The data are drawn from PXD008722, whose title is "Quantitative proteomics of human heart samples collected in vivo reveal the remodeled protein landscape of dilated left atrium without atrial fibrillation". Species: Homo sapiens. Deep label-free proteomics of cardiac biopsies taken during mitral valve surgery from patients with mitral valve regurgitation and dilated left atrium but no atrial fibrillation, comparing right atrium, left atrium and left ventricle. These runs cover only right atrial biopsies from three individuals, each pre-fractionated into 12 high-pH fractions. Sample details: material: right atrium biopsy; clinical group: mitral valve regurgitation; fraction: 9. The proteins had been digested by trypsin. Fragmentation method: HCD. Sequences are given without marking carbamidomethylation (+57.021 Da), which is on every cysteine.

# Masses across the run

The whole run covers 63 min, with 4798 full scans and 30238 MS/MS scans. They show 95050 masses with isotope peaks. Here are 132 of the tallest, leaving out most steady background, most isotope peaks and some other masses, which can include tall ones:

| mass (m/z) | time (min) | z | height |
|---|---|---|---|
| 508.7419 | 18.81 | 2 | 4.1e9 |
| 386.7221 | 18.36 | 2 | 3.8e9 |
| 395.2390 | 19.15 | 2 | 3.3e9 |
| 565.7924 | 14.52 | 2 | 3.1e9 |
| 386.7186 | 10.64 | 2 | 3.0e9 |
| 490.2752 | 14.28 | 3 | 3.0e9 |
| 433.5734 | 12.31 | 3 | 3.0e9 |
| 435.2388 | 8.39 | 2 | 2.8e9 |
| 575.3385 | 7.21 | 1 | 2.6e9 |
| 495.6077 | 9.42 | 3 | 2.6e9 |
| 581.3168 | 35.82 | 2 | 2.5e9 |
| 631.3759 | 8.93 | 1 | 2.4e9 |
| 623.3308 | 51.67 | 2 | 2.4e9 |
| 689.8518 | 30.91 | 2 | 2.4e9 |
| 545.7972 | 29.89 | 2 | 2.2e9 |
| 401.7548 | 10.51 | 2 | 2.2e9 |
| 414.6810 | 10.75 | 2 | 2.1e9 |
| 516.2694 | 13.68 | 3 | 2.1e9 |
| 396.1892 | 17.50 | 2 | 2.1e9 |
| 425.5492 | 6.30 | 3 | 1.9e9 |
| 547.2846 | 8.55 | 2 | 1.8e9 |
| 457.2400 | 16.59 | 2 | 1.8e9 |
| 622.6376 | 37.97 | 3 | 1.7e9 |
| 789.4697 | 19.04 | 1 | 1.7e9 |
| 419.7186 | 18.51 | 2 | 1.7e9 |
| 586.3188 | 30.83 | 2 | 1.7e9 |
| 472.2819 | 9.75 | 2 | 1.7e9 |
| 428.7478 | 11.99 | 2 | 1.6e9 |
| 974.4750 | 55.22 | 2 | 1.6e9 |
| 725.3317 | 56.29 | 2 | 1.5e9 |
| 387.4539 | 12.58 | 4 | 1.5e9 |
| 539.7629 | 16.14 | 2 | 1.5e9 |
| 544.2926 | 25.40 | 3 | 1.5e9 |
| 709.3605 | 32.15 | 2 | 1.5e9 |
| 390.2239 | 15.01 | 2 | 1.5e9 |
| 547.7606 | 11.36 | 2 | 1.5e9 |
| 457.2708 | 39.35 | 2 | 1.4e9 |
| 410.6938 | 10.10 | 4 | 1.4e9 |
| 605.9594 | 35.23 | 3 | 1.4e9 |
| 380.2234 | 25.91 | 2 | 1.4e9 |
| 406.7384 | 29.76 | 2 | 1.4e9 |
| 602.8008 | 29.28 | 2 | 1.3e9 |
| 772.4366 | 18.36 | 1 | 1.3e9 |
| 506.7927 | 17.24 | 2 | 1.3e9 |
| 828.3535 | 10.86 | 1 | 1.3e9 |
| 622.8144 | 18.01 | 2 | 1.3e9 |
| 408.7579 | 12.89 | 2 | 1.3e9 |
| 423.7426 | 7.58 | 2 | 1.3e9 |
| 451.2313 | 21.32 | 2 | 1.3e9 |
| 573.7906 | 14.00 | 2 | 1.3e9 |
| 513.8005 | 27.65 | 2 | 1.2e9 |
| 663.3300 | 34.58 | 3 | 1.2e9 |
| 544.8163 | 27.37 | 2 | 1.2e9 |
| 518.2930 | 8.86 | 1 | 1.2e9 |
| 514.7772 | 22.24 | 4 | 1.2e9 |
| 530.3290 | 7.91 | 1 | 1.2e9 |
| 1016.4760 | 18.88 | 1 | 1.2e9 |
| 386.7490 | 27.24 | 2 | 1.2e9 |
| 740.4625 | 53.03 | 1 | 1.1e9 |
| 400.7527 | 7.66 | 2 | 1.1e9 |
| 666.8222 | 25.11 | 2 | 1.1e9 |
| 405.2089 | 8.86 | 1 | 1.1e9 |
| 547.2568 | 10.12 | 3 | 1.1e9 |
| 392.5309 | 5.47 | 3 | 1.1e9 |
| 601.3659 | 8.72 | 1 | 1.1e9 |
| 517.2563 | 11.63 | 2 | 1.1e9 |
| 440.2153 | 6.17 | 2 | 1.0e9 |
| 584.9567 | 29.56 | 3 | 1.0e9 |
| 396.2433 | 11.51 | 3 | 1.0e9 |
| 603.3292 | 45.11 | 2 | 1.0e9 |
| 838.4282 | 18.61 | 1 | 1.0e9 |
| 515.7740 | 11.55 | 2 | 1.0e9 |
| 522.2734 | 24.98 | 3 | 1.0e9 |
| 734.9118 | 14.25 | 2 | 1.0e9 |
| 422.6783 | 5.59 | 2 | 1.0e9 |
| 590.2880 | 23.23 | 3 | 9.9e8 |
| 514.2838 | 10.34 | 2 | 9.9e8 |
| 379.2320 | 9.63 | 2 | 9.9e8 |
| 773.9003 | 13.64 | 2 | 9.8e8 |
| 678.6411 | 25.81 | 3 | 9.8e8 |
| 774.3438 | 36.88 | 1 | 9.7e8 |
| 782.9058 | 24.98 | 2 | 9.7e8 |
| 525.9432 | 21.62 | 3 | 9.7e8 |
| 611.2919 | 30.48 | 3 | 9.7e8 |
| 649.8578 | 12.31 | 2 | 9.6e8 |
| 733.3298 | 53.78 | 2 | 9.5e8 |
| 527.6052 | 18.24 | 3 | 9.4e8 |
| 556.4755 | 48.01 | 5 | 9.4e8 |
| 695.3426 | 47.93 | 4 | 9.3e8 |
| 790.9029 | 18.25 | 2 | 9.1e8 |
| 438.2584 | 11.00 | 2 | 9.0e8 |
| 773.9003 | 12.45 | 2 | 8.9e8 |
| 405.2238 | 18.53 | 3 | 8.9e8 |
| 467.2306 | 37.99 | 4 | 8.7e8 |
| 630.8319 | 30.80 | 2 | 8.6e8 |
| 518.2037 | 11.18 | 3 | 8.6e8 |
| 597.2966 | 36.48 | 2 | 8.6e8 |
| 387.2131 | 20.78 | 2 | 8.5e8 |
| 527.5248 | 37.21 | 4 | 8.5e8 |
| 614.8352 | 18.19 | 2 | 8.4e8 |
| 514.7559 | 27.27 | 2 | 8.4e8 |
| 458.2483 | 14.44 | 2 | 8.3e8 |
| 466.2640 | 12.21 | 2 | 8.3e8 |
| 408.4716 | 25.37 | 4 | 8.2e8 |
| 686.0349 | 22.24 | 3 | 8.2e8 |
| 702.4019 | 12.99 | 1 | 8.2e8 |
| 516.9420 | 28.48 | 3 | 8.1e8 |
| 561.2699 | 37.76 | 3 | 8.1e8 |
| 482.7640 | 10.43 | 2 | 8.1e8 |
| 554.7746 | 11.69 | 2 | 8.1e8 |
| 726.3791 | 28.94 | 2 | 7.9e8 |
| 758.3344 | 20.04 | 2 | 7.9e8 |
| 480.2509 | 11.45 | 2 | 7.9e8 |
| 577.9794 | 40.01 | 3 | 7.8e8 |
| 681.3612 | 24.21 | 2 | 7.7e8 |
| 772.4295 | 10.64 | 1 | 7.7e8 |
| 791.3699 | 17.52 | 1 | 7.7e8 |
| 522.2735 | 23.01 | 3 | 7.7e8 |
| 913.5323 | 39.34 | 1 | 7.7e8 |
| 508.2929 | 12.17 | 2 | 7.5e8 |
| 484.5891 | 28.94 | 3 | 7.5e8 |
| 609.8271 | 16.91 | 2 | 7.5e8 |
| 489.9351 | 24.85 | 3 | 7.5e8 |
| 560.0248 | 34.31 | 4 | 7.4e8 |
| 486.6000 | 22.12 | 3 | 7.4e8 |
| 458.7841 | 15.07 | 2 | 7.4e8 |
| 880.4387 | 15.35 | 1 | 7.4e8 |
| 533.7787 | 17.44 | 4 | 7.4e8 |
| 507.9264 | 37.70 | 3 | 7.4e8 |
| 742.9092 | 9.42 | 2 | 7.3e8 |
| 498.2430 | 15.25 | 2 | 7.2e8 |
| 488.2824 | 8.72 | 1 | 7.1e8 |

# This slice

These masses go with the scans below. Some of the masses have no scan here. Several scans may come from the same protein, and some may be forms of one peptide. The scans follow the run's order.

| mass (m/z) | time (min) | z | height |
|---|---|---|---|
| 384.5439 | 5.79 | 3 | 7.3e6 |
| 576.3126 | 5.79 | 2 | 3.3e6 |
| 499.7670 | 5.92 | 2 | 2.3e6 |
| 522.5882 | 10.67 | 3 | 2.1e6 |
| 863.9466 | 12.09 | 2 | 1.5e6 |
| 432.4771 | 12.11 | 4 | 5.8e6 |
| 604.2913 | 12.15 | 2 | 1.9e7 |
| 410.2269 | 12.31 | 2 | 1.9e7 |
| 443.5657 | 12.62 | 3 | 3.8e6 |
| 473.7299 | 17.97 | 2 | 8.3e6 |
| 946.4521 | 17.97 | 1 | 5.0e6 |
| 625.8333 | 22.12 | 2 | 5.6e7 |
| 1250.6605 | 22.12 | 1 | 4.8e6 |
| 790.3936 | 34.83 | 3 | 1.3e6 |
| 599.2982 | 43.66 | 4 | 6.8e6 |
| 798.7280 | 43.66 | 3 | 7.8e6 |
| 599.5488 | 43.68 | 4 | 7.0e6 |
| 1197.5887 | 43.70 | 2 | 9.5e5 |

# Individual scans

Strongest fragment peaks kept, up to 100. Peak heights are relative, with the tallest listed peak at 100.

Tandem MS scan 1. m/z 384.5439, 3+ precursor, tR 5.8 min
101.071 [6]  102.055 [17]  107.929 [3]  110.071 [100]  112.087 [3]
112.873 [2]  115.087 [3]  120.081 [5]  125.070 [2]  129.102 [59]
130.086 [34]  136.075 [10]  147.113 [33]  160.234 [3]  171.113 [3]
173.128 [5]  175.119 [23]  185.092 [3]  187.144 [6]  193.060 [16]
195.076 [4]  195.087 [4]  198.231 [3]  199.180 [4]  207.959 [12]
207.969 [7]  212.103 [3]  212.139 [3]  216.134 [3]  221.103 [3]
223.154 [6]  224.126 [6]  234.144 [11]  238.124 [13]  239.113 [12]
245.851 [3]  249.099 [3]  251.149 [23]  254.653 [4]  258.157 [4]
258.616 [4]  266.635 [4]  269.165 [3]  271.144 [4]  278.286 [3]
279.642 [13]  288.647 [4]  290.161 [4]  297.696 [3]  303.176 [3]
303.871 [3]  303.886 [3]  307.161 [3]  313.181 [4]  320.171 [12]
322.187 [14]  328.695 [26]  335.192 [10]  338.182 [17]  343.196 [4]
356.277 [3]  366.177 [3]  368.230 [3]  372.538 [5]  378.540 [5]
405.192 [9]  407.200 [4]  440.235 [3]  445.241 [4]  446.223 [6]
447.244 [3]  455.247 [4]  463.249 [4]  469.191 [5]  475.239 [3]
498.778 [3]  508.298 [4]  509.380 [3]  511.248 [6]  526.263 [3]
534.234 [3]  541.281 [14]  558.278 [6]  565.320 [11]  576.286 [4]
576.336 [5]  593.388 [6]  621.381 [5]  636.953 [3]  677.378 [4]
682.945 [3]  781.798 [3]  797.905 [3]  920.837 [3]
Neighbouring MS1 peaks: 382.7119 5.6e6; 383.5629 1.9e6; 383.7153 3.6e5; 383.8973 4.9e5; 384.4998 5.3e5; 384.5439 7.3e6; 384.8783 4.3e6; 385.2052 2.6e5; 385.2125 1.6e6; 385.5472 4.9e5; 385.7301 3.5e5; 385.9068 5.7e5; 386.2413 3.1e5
Candidate sequences: {"HTVHTIQTSK": "99%"}
Source protein: Cardiomyopathy-associated protein 5 (CMYA5, Q8N3K9)
Fragment ions:
  101.07 immonium Q
  110.07 immonium H
  129.10 y1-H2O
  130.09 y1-NH3
  147.11 y1
  216.13 y2-H2O
  221.10 b2-H2O
  234.14 y2
  238.12 b4^2+
  239.11 b2
  279.64 b5-H2O^2+
  288.65 b5^2+
  320.17 b3-H2O
  335.19 y3
  338.18 b3
  343.20 internal-TIQ
  378.54 precursor-H2O^3+
  445.24 y4-H2O
  446.22 y4-NH3
  447.24 a4
  463.25 y4
  475.24 b4
  498.78 y9-H2O^2+
  558.28 b5-H2O
  576.29 b5
  576.34 y5
  677.38 y6

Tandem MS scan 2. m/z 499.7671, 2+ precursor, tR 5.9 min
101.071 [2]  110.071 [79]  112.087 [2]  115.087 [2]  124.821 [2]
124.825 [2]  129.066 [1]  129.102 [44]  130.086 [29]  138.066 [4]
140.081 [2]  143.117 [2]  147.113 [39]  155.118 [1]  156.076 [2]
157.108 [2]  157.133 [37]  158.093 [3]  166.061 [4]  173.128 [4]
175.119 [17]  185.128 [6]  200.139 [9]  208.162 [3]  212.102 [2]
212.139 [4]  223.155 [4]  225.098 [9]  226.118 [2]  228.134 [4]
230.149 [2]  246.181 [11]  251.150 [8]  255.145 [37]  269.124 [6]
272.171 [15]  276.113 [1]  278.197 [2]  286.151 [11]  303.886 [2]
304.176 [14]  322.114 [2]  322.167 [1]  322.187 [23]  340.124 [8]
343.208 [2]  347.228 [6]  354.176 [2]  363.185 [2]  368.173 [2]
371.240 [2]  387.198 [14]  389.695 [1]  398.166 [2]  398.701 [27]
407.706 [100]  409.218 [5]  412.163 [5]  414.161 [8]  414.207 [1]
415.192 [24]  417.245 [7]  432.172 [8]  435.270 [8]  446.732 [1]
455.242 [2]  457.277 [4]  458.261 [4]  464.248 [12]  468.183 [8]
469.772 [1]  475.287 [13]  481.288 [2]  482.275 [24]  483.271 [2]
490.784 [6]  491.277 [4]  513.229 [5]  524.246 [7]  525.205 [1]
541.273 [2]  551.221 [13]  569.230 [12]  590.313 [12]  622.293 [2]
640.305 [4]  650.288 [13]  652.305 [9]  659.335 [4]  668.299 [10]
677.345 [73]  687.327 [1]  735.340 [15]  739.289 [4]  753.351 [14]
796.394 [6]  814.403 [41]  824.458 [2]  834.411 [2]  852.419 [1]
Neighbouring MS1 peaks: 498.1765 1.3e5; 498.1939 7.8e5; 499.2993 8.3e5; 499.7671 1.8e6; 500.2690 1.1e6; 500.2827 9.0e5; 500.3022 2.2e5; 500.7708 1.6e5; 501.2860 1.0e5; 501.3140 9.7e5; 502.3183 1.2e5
Candidate sequences: {"ALHSDQTVK": "99%"}
Source protein: Cardiomyopathy-associated protein 5 (CMYA5, Q8N3K9)
Fragment ions:
  101.07 immonium Q
  110.07 immonium H
  129.10 y1-H2O
  130.09 y1-NH3
  147.11 y1
  157.13 a2
  185.13 b2
  223.16 internal-LH-CO
  225.10 internal-HS
  246.18 y2
  251.15 internal-LH
  304.18 b3-H2O
  322.11 internal-HSD-H2O
  322.19 b3
  340.12 internal-HSD
  347.23 y3
  368.17 b7-H2O^2+
  398.70 y7-H2O^2+
  407.71 y7^2+
  409.22 b4
  432.17 internal-SDQT
  455.24 y8-H2O^2+
  457.28 y4-H2O
  458.26 y4-NH3
  464.25 y8^2+
  468.18 internal-HSDQ
  475.29 y4
  524.25 b5
  590.31 y5
  652.31 b6
  659.34 y6-H2O
  677.35 y6
  735.34 b7-H2O
  753.35 b7
  796.39 y7-H2O
  814.40 y7
  834.41 b8-H2O
  852.42 b8

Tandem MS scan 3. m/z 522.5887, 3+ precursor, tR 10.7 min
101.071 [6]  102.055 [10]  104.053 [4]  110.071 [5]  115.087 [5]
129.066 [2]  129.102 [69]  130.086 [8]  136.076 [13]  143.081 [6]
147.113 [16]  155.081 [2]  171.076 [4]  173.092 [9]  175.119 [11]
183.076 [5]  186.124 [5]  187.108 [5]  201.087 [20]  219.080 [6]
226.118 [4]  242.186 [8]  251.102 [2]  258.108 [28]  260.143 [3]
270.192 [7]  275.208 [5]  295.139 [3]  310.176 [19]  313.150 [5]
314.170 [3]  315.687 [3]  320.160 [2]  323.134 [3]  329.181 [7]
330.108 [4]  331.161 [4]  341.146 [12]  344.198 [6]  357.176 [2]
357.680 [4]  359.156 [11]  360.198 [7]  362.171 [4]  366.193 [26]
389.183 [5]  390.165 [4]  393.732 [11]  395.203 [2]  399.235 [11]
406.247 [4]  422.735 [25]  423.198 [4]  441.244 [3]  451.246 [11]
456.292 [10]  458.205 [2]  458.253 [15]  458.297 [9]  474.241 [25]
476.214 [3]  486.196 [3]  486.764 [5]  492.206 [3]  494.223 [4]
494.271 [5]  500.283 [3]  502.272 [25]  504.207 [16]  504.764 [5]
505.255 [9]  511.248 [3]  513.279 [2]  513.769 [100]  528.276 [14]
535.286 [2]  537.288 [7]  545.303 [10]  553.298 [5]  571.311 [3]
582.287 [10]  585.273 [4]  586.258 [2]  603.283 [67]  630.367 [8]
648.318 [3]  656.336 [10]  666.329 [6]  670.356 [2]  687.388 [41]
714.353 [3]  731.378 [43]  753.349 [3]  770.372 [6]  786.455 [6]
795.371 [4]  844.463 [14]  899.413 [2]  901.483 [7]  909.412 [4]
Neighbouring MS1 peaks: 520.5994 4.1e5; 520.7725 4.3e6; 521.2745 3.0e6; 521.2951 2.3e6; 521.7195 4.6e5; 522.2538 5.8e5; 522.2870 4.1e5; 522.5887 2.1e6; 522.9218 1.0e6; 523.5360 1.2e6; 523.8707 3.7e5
Candidate sequences: {"RLEEQNEEMMKK isolated at M+1": "90%"}
Source protein: Cardiomyopathy-associated protein 5 (CMYA5, Q8N3K9)
Fragment ions:
  101.07 immonium Q
  102.06 immonium E
  104.05 immonium M
  129.10 y1-H2O
  130.09 y1-NH3
  147.11 y1
  270.19 b2
  275.21 y2
  320.16 b5-NH3^2+
  389.18 y6-H2O^2+
  399.24 b3
  406.25 y3
  500.28 a4
  511.25 b4-NH3
  528.28 b4
  537.29 y4
  648.32 y5-H2O
  656.34 b5
  666.33 y5
  753.35 b6-NH3
  770.37 b6
  795.37 y6
  899.41 b7
  909.41 y7

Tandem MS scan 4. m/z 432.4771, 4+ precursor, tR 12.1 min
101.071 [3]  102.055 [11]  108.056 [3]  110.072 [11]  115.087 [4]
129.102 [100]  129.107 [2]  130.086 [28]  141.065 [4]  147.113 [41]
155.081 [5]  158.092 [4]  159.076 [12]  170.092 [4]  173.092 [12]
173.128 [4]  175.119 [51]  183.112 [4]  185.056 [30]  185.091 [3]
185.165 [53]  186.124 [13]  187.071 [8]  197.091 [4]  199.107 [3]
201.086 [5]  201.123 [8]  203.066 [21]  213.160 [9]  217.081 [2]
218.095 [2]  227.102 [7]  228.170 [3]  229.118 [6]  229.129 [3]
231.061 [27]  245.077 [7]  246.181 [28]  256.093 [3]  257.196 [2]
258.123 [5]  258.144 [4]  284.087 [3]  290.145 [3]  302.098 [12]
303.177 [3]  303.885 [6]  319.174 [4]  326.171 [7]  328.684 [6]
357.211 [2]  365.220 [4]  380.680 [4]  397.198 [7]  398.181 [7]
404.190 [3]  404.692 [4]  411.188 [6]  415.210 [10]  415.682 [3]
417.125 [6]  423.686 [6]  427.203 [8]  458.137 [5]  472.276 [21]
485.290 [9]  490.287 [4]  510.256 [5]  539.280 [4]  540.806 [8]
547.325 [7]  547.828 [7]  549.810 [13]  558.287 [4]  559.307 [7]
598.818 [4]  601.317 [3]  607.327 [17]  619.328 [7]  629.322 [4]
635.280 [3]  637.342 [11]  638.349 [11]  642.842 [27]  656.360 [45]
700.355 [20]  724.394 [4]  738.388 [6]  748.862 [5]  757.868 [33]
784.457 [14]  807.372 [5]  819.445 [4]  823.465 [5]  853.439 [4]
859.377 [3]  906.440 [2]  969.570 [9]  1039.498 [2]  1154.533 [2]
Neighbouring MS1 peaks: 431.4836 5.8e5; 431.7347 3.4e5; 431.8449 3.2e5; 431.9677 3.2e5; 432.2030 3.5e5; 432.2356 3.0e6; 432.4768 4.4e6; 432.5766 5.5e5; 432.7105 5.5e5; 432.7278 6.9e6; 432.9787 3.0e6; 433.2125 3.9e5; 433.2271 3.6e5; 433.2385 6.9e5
Candidate sequences: {"VIDDADEGKKPSPEVK": "99%"}
Source protein: Cardiomyopathy-associated protein 5 (CMYA5, Q8N3K9)
Fragment ions:
  102.06 immonium E
  129.10 y1-H2O
  130.09 y1-NH3
  147.11 y1
  159.08 internal-DA-CO
  185.09 internal-PS
  185.17 a2
  186.12 internal-GK
  187.07 internal-DA
  199.11 internal-PE-CO
  201.12 internal-ID-CO
  203.07 internal-DD-CO
  213.16 b2
  217.08 internal-DE-CO
  227.10 internal-PE
  228.17 y2-H2O
  229.12 internal-ID
  231.06 internal-DD
  245.08 internal-DE
  246.18 y2
  257.20 internal-KK
  302.10 internal-DDA
  326.17 internal-PEV
  328.68 y6^2+
  357.21 y3-H2O
  411.19 internal-PSPE
  417.13 internal-DDAD
  472.28 y4
  485.29 y9^2+
  510.26 internal-PSPEV
  540.81 y10-H2O^2+
  549.81 y10^2+
  559.31 y5
  607.33 y11^2+
  638.35 y6-H2O
  642.84 y12^2+
  656.36 y6
  700.36 y13^2+
  748.86 y14-H2O^2+
  757.87 y14^2+
  784.46 y7
  969.57 y9

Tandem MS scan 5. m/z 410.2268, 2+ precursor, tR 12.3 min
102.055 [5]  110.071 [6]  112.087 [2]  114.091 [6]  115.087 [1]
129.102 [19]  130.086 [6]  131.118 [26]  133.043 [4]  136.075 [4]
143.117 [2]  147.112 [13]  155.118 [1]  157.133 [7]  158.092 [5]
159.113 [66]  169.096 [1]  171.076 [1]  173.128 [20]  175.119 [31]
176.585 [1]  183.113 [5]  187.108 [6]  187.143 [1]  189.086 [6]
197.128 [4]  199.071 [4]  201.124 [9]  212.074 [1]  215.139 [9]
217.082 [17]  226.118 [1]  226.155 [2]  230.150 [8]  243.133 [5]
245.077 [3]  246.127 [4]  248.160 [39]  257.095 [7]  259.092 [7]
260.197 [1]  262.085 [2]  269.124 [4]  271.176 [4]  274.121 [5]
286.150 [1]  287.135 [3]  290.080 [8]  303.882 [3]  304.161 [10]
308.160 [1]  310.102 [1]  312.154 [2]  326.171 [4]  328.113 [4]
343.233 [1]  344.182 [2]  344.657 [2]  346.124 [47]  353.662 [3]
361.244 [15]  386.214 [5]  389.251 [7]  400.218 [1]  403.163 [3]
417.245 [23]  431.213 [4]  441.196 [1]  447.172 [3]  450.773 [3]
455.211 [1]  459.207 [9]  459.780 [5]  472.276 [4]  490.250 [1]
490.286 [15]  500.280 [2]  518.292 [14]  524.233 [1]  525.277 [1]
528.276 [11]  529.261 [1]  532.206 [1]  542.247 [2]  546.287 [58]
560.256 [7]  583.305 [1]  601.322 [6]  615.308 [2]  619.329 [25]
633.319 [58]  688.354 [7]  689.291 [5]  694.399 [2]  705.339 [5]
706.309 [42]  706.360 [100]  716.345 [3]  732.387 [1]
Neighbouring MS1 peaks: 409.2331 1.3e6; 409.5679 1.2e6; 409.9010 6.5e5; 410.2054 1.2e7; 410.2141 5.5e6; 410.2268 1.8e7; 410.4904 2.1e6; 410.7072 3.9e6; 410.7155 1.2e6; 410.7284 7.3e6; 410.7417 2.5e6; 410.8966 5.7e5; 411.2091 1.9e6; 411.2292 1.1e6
Candidate sequences: {"ISEEITK": "80%", "LSEELTK": "15%"}
Source protein: Titin (TTN, Q8WZ42) (or a close relative)
Fragment ions for the first candidate:
  102.06 immonium E
  129.10 y1-H2O
  130.09 y1-NH3
  147.11 y1
  173.13 a2
  183.11 b2-H2O
  201.12 b2
  230.15 y2-H2O
  248.16 y2
  312.15 b3-H2O
  326.17 internal-EIT-H2O
  328.11 internal-SEE-H2O
  343.23 y3-H2O
  344.18 internal-EIT
  346.12 internal-SEE
  361.24 y3
  431.21 a4
  441.20 b4-H2O
  459.21 b4
  472.28 y4-H2O
  490.29 y4
  601.32 y5-H2O
  619.33 y5
  688.35 y6-H2O
  706.36 y6

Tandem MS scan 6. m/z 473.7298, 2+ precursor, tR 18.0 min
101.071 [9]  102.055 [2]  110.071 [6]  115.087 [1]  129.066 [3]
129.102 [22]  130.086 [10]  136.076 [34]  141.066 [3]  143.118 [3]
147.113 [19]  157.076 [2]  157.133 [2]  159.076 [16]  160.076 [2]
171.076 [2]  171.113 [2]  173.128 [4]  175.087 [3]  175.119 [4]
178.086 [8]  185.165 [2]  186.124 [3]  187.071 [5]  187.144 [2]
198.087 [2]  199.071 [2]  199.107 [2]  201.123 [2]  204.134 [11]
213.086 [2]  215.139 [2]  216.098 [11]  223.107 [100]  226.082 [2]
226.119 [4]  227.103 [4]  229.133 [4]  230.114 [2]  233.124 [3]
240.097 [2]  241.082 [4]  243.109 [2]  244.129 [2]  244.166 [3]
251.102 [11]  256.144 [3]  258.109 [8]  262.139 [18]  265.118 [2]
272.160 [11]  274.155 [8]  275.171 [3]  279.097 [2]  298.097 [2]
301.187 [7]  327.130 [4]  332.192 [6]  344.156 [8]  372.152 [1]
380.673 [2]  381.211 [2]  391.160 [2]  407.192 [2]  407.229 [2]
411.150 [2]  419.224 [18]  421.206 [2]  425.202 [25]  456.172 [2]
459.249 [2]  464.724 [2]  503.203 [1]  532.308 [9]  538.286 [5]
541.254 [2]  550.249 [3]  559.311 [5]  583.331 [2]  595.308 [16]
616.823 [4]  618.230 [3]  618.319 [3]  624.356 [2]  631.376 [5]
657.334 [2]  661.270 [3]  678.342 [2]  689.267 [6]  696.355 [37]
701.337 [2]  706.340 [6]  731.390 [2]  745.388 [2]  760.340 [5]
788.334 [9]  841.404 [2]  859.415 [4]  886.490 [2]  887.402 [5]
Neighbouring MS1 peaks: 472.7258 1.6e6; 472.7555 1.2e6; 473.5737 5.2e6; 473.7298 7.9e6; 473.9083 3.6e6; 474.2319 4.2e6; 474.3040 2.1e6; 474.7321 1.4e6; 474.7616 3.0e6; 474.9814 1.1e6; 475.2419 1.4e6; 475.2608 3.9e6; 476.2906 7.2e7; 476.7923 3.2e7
Candidate sequences: {"SYTGIYDK": "99%"}
Source protein: Cardiomyopathy-associated protein 5 (CMYA5, Q8N3K9)
Fragment ions:
  129.10 y1-H2O
  130.09 y1-NH3
  136.08 immonium Y
  141.07 internal-TG-H2O
  143.12 internal-GI-CO
  147.11 y1
  159.08 internal-TG
  171.11 internal-GI
  223.11 a2
  244.13 y2-H2O
  251.10 b2
  262.14 y2
  265.12 internal-YT
  272.16 internal-TGI
  279.10 internal-YD
  391.16 b4-H2O
  407.19 y3-H2O
  421.21 y7-H2O^2+
  425.20 y3
  464.72 precursor-H2O^2+
  538.29 y4
  595.31 y5
  678.34 y6-H2O
  696.36 y6
  841.40 y7-H2O
  859.42 y7

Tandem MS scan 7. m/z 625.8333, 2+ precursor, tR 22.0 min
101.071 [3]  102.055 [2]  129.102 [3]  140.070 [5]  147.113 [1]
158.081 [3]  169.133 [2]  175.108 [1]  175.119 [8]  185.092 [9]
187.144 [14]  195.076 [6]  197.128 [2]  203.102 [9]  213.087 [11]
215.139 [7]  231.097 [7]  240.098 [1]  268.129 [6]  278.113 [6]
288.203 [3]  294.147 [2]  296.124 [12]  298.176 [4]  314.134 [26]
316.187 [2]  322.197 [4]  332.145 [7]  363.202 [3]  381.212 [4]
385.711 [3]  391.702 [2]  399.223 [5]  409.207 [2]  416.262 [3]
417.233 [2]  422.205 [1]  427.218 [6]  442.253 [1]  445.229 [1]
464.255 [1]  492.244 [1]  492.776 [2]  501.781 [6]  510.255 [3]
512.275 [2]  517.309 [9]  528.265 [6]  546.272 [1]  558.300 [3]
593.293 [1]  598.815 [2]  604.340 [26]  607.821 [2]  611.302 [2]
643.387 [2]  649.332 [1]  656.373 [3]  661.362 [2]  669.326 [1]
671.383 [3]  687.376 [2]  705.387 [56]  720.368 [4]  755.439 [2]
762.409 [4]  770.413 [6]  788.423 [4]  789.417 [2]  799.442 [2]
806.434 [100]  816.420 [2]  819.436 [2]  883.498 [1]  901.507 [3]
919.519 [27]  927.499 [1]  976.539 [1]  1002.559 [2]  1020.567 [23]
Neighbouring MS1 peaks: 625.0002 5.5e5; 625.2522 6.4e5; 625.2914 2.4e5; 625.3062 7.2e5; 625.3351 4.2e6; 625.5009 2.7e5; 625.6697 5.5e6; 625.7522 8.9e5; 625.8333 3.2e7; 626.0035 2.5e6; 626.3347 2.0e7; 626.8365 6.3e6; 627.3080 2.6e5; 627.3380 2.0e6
Candidate sequences: {"ETTLTTSTQIR": "99%"}
Source protein: Titin (TTN, Q8WZ42)
Fragment ions:
  101.07 immonium Q
  102.06 a1
  175.12 y1
  187.14 internal-TL-CO
  197.13 internal-TL-H2O
  203.10 a2
  213.09 b2-H2O
  215.14 internal-TL
  231.10 b2
  288.20 y2
  298.18 internal-TTL-H2O
  314.13 b3-H2O
  316.19 internal-TTL
  332.15 b3
  416.26 y3
  417.23 a4
  427.22 b4-H2O
  445.23 b4
  501.78 y9-H2O^2+
  517.31 y4
  528.27 b5-H2O
  546.27 b5
  604.34 y5
  687.38 y6-H2O
  705.39 y6
  788.42 y7-H2O
  806.43 y7
  901.51 y8-H2O
  919.52 y8
  1002.56 y9-H2O
  1020.57 y9

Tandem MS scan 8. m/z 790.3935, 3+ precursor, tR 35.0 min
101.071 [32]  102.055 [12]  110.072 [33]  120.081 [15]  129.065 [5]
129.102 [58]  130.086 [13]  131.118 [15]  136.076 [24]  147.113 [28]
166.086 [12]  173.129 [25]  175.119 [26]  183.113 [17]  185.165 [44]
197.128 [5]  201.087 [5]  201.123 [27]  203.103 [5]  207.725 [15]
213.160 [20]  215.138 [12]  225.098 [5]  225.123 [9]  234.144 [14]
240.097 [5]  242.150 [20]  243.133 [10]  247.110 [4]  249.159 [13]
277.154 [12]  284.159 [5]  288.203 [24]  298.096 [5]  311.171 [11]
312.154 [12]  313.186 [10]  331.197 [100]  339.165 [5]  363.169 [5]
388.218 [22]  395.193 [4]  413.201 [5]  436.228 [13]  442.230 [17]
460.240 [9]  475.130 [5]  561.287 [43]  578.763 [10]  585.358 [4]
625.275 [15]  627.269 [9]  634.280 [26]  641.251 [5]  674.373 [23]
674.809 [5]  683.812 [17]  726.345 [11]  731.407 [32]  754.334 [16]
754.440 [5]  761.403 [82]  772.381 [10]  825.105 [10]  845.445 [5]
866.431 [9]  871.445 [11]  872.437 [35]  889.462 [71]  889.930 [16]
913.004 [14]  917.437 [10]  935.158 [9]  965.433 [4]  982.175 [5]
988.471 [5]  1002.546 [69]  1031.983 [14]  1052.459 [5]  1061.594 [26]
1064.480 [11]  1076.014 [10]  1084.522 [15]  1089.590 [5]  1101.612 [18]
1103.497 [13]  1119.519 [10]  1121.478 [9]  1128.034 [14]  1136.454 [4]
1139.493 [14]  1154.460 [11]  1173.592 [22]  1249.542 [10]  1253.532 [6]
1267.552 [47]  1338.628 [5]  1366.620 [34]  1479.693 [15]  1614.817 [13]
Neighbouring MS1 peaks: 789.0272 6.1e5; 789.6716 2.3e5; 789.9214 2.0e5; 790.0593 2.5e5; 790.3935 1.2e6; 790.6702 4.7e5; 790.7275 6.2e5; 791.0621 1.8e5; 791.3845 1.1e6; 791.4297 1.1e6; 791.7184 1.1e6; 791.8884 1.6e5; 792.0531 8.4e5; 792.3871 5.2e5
Candidate sequences: {"LSEETGHPNSSQVLQSITEPSK isolated at M+1": "99%"}
Source protein: Cardiomyopathy-associated protein 5 (CMYA5, Q8N3K9)
Fragment ions:
  101.07 immonium Q
  102.06 immonium E
  110.07 immonium H
  129.10 y1-H2O
  130.09 y1-NH3
  147.11 y1
  173.13 a2
  183.11 b2-H2O
  185.17 internal-VL-CO
  197.13 internal-IT-H2O
  201.12 b2
  213.16 internal-VL
  215.14 internal-IT
  234.14 y2
  242.15 internal-LQ
  312.15 b3-H2O
  313.19 y3-H2O
  331.20 y3
  436.23 y8-H2O^2+
  442.23 y4-H2O
  460.24 y4
  561.29 y5
  625.28 b12-H2O^2+
  634.28 b12^2+
  674.37 y6
  674.81 b13-H2O^2+
  683.81 b13^2+
  726.35 a7
  754.33 b7
  761.40 y7
  871.45 y8-H2O
  872.44 y8-NH3
  889.46 y8
  965.43 b9
  1002.55 y9
  1052.46 b10
  1076.01 y20-NH3^2+
  1084.52 y20^2+
  1101.61 y10
  1119.52 y21-NH3^2+
  1121.48 b11-H2O
  1128.03 y21^2+
  1139.49 b11
  1249.54 b12-H2O
  1267.55 b12
  1338.63 a13
  1366.62 b13
  1479.69 b14
  1614.82 y15

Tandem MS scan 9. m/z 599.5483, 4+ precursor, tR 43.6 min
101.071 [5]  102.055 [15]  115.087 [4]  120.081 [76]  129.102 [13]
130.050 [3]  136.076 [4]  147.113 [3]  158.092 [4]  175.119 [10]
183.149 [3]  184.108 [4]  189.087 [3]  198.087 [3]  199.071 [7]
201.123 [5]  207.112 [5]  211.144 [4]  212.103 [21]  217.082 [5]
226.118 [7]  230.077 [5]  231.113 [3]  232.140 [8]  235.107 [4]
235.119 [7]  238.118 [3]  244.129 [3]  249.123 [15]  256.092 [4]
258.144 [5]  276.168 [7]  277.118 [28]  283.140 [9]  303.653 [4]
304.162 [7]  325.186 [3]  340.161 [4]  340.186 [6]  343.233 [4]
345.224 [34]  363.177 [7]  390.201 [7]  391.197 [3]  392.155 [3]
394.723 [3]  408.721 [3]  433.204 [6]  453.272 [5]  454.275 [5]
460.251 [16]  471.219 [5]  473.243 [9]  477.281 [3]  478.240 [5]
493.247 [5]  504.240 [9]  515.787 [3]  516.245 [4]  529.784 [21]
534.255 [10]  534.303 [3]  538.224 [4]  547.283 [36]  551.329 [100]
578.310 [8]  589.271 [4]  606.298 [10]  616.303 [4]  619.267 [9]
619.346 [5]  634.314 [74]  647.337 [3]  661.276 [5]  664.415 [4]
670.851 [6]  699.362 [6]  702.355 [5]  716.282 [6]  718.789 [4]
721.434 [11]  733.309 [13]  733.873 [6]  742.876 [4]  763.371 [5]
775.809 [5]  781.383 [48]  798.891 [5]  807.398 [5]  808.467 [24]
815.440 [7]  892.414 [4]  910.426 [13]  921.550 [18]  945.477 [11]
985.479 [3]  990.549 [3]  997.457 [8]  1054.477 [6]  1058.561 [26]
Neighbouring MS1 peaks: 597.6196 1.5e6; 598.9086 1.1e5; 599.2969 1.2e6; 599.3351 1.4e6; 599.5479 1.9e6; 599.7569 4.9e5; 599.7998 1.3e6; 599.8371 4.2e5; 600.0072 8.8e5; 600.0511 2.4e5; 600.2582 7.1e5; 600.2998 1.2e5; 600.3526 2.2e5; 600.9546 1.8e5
Candidate sequences: {"DKPHQPLELPNAGSEFSSDLGR isolated at M+1": "98%"}
Source protein: Cardiomyopathy-associated protein 5 (CMYA5, Q8N3K9)
Fragment ions:
  101.07 immonium Q
  102.06 immonium E
  120.08 immonium F
  158.09 y1-NH3
  175.12 y1
  183.15 internal-PL-CO
  184.11 internal-PN-CO
  189.09 internal-SE-CO
  199.07 internal-SE-H2O
  207.11 internal-FS-CO
  211.14 internal-PL
  212.10 internal-PN
  217.08 internal-SE
  226.12 b2-H2O
  231.11 b4-NH3^2+
  232.14 y2
  235.11 internal-FS
  235.12 b6^3+
  244.13 b2
  249.12 internal-EF-CO
  277.12 internal-EF
  283.14 internal-PNA
  303.65 b5^2+
  325.19 internal-LPN
  340.16 internal-PNAG
  340.19 internal-PLE
  345.22 y3
  363.18 internal-PHQ
  391.20 y7^2+
  408.72 b7^2+
  453.27 internal-PLEL
  460.25 y4
  473.24 b8^2+
  478.24 b4
  529.78 b9^2+
  547.28 y5
  578.31 b10^2+
  589.27 b5-NH3
  606.30 b5
  616.30 y6-H2O
  634.31 y6
  670.85 b12^2+
  699.36 b13^2+
  702.36 internal-PHQPLE
  733.87 b14-H2O^2+
  742.88 b14^2+
  763.37 y7-H2O
  781.38 y7
  798.89 b15-NH3^2+
  807.40 b15^2+
  892.41 y8-H2O
  910.43 y8
  945.48 b8
  997.46 y9
  1054.48 y10
  1058.56 b9

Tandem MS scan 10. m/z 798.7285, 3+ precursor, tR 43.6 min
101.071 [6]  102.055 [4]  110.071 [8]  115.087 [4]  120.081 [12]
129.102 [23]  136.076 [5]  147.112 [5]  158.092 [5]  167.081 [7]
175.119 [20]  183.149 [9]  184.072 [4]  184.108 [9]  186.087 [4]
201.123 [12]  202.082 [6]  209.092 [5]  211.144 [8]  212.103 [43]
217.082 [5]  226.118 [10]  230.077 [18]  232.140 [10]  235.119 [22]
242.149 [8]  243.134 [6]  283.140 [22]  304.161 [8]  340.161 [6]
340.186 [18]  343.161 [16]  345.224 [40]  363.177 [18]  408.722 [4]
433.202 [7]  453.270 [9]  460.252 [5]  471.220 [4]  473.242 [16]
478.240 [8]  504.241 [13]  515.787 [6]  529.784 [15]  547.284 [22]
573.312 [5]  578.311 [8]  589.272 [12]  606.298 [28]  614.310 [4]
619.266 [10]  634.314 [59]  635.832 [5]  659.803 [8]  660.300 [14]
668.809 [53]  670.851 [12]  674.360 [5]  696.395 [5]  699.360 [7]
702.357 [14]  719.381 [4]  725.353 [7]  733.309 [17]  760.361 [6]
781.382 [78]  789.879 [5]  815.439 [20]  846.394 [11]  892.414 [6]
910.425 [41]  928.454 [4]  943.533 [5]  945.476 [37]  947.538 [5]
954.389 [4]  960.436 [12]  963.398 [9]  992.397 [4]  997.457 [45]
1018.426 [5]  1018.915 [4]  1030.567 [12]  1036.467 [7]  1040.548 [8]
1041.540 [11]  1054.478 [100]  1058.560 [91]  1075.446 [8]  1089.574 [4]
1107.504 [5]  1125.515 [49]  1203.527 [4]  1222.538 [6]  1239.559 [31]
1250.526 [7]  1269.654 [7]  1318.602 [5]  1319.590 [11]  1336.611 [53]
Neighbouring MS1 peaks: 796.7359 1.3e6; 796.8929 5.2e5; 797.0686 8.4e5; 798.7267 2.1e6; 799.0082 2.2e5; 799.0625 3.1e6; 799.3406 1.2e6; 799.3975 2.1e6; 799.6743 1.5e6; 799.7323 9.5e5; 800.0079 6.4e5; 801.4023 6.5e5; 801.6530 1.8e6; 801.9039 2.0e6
Candidate sequences: {"DKPHQPLELPNAGSEFSSDLGR": "90%", "KDPHQPLELPNAGSEFSSDLGR": "10%"}
Source protein: Cardiomyopathy-associated protein 5 (CMYA5, Q8N3K9)
Fragment ions for the first candidate:
  101.07 immonium Q
  102.06 immonium E
  110.07 immonium H
  120.08 immonium F
  158.09 y1-NH3
  175.12 y1
  183.15 internal-PL-CO
  184.11 internal-PN-CO
  186.09 internal-NA
  211.14 internal-PL
  212.10 internal-PN
  217.08 internal-SE
  226.12 b2-H2O
  232.14 y2
  235.12 internal-PH
  243.13 internal-LE
  283.14 internal-PNA
  340.16 internal-PNAG
  340.19 internal-PLE
  345.22 y3
  363.18 internal-PHQ
  408.72 b7^2+
  453.27 internal-PLEL
  460.25 y4
  473.24 b8^2+
  478.24 b4
  529.78 b9^2+
  547.28 y5
  573.31 internal-PHQPL
  578.31 b10^2+
  589.27 b5-NH3
  606.30 b5
  634.31 y6
  659.80 y13-H2O^2+
  660.30 y13-NH3^2+
  668.81 y13^2+
  670.85 b12^2+
  699.36 b13^2+
  702.36 internal-PHQPLE
  725.35 y14^2+
  781.38 y7
  789.88 y15^2+
  892.41 y8-H2O
  910.43 y8
  928.45 b8-NH3
  945.48 b8
  997.46 y9
  1030.57 a9
  1036.47 y10-H2O
  1040.55 b9-H2O
  1041.54 b9-NH3
  1054.48 y10
  1058.56 b9
  1107.50 y11-H2O
  1125.52 y11
  1222.54 y12-NH3
  1239.56 y12
  1269.65 b11
  1318.60 y13-H2O
  1319.59 y13-NH3
  1336.61 y13

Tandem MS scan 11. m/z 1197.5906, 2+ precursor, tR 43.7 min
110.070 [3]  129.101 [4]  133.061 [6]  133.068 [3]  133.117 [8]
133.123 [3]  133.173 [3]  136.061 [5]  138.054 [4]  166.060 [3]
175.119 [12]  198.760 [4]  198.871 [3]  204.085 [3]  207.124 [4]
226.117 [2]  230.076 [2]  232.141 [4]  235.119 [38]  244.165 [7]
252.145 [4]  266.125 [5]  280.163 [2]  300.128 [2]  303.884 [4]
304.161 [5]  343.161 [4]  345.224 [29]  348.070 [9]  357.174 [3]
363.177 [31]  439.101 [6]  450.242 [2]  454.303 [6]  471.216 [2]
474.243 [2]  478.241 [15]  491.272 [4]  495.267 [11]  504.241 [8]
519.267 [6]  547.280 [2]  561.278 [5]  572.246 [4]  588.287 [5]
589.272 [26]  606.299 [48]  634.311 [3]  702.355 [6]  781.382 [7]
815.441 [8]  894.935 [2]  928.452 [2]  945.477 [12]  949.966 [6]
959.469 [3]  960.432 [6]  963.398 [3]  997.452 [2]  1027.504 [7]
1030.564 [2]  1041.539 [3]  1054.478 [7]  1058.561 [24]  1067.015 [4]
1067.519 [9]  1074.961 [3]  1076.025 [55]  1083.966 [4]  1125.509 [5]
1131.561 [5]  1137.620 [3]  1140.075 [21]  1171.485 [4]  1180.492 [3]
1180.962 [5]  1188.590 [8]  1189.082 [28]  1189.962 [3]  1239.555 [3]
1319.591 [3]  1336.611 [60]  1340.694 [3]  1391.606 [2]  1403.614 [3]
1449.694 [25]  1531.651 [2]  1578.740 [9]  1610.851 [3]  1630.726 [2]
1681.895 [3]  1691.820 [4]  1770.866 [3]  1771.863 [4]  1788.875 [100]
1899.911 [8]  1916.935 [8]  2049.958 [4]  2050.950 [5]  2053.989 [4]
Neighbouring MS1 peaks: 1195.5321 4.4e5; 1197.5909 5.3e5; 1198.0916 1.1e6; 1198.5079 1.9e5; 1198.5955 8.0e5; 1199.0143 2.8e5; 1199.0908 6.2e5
The same neutral mass as scan 10, in a different charge state and at about the same time. Recurring here: that scan's y5, y6, y7, y9, y10, y11, y12 and y13.
Candidate sequences: {"DKPHQPLELPNAGSEFSSDLGR": "99%"}
Source protein: Cardiomyopathy-associated protein 5 (CMYA5, Q8N3K9)
Fragment ions:
  110.07 immonium H
  175.12 y1
  207.12 internal-PH-CO
  226.12 b2-H2O
  232.14 y2
  235.12 internal-PH
  266.13 internal-HQ
  345.22 y3
  363.18 internal-PHQ
  450.24 a4
  478.24 b4
  491.27 internal-KPHQ
  547.28 y5
  588.29 b5-H2O
  589.27 b5-NH3
  606.30 b5
  634.31 y6
  702.36 internal-PHQPLE
  781.38 y7
  894.94 y17^2+
  928.45 b8-NH3
  945.48 b8
  949.97 y18-H2O^2+
  997.45 y9
  1027.50 y19^2+
  1030.56 a9
  1041.54 b9-NH3
  1054.48 y10
  1058.56 b9
  1067.02 y20-H2O^2+
  1067.52 y20-NH3^2+
  1076.03 y20^2+
  1125.51 y11
  1131.56 y21-NH3^2+
  1140.08 y21^2+
  1188.59 precursor-H2O^2+
  1189.08 precursor-NH3^2+
  1239.56 y12
  1319.59 y13-NH3
  1336.61 y13
  1340.69 b12
  1449.69 y14
  1578.74 y15
  1691.82 y16
  1770.87 y17-H2O
  1771.86 y17-H2O iso1
  1788.88 y17
  1899.91 y18-NH3
  1916.94 y18
  2049.96 b19
  2050.95 b19 iso1
  2053.99 y19

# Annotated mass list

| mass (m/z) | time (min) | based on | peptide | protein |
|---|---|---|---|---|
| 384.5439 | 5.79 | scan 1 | HTVHTIQTSK | CMYA5 |
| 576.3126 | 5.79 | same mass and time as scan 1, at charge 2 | HTVHTIQTSK | CMYA5 |
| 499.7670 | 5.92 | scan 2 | ALHSDQTVK | CMYA5 |
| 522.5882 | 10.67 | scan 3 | RLEEQNEEMMKK isolated at M+1 | CMYA5 |
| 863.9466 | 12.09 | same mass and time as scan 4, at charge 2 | VIDDADEGKKPSPEVK | CMYA5 |
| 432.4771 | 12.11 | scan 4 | VIDDADEGKKPSPEVK | CMYA5 |
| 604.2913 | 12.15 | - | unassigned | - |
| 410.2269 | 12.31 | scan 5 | ISEEITK (I or L uncertain) | TTN (or a close relative) |
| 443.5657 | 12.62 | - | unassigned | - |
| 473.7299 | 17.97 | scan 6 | SYTGIYDK | CMYA5 |
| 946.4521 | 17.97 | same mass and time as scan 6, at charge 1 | SYTGIYDK | CMYA5 |
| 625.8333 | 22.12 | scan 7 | ETTLTTSTQIR | TTN |
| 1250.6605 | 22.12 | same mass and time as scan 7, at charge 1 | ETTLTTSTQIR | TTN |
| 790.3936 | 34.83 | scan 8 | LSEETGHPNSSQVLQSITEPSK isolated at M+1 | CMYA5 |
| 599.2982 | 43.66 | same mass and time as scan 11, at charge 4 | DKPHQPLELPNAGSEFSSDLGR | CMYA5 |
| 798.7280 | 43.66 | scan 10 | DKPHQPLELPNAGSEFSSDLGR | CMYA5 |
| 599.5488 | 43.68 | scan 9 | DKPHQPLELPNAGSEFSSDLGR isolated at M+1 | CMYA5 |
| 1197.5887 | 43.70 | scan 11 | DKPHQPLELPNAGSEFSSDLGR | CMYA5 |

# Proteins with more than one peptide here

- Scans 1, 2, 3, 4, 6, 8, 9, 10 and 11: 7 peptides of Cardiomyopathy-associated protein 5 (CMYA5, Q8N3K9). These scans cover residues 184-191, 1626-1647, 1790-1811, 1827-1835, 2112-2127, 2846-2855 and 3587-3598 of its 4069 residues.
- Scans 5 and 7: 2 peptides of Titin (TTN, Q8WZ42). These scans cover residues 361-371 and 539-545 of its 34350 residues. 1 of the peptides could also come from a close relative.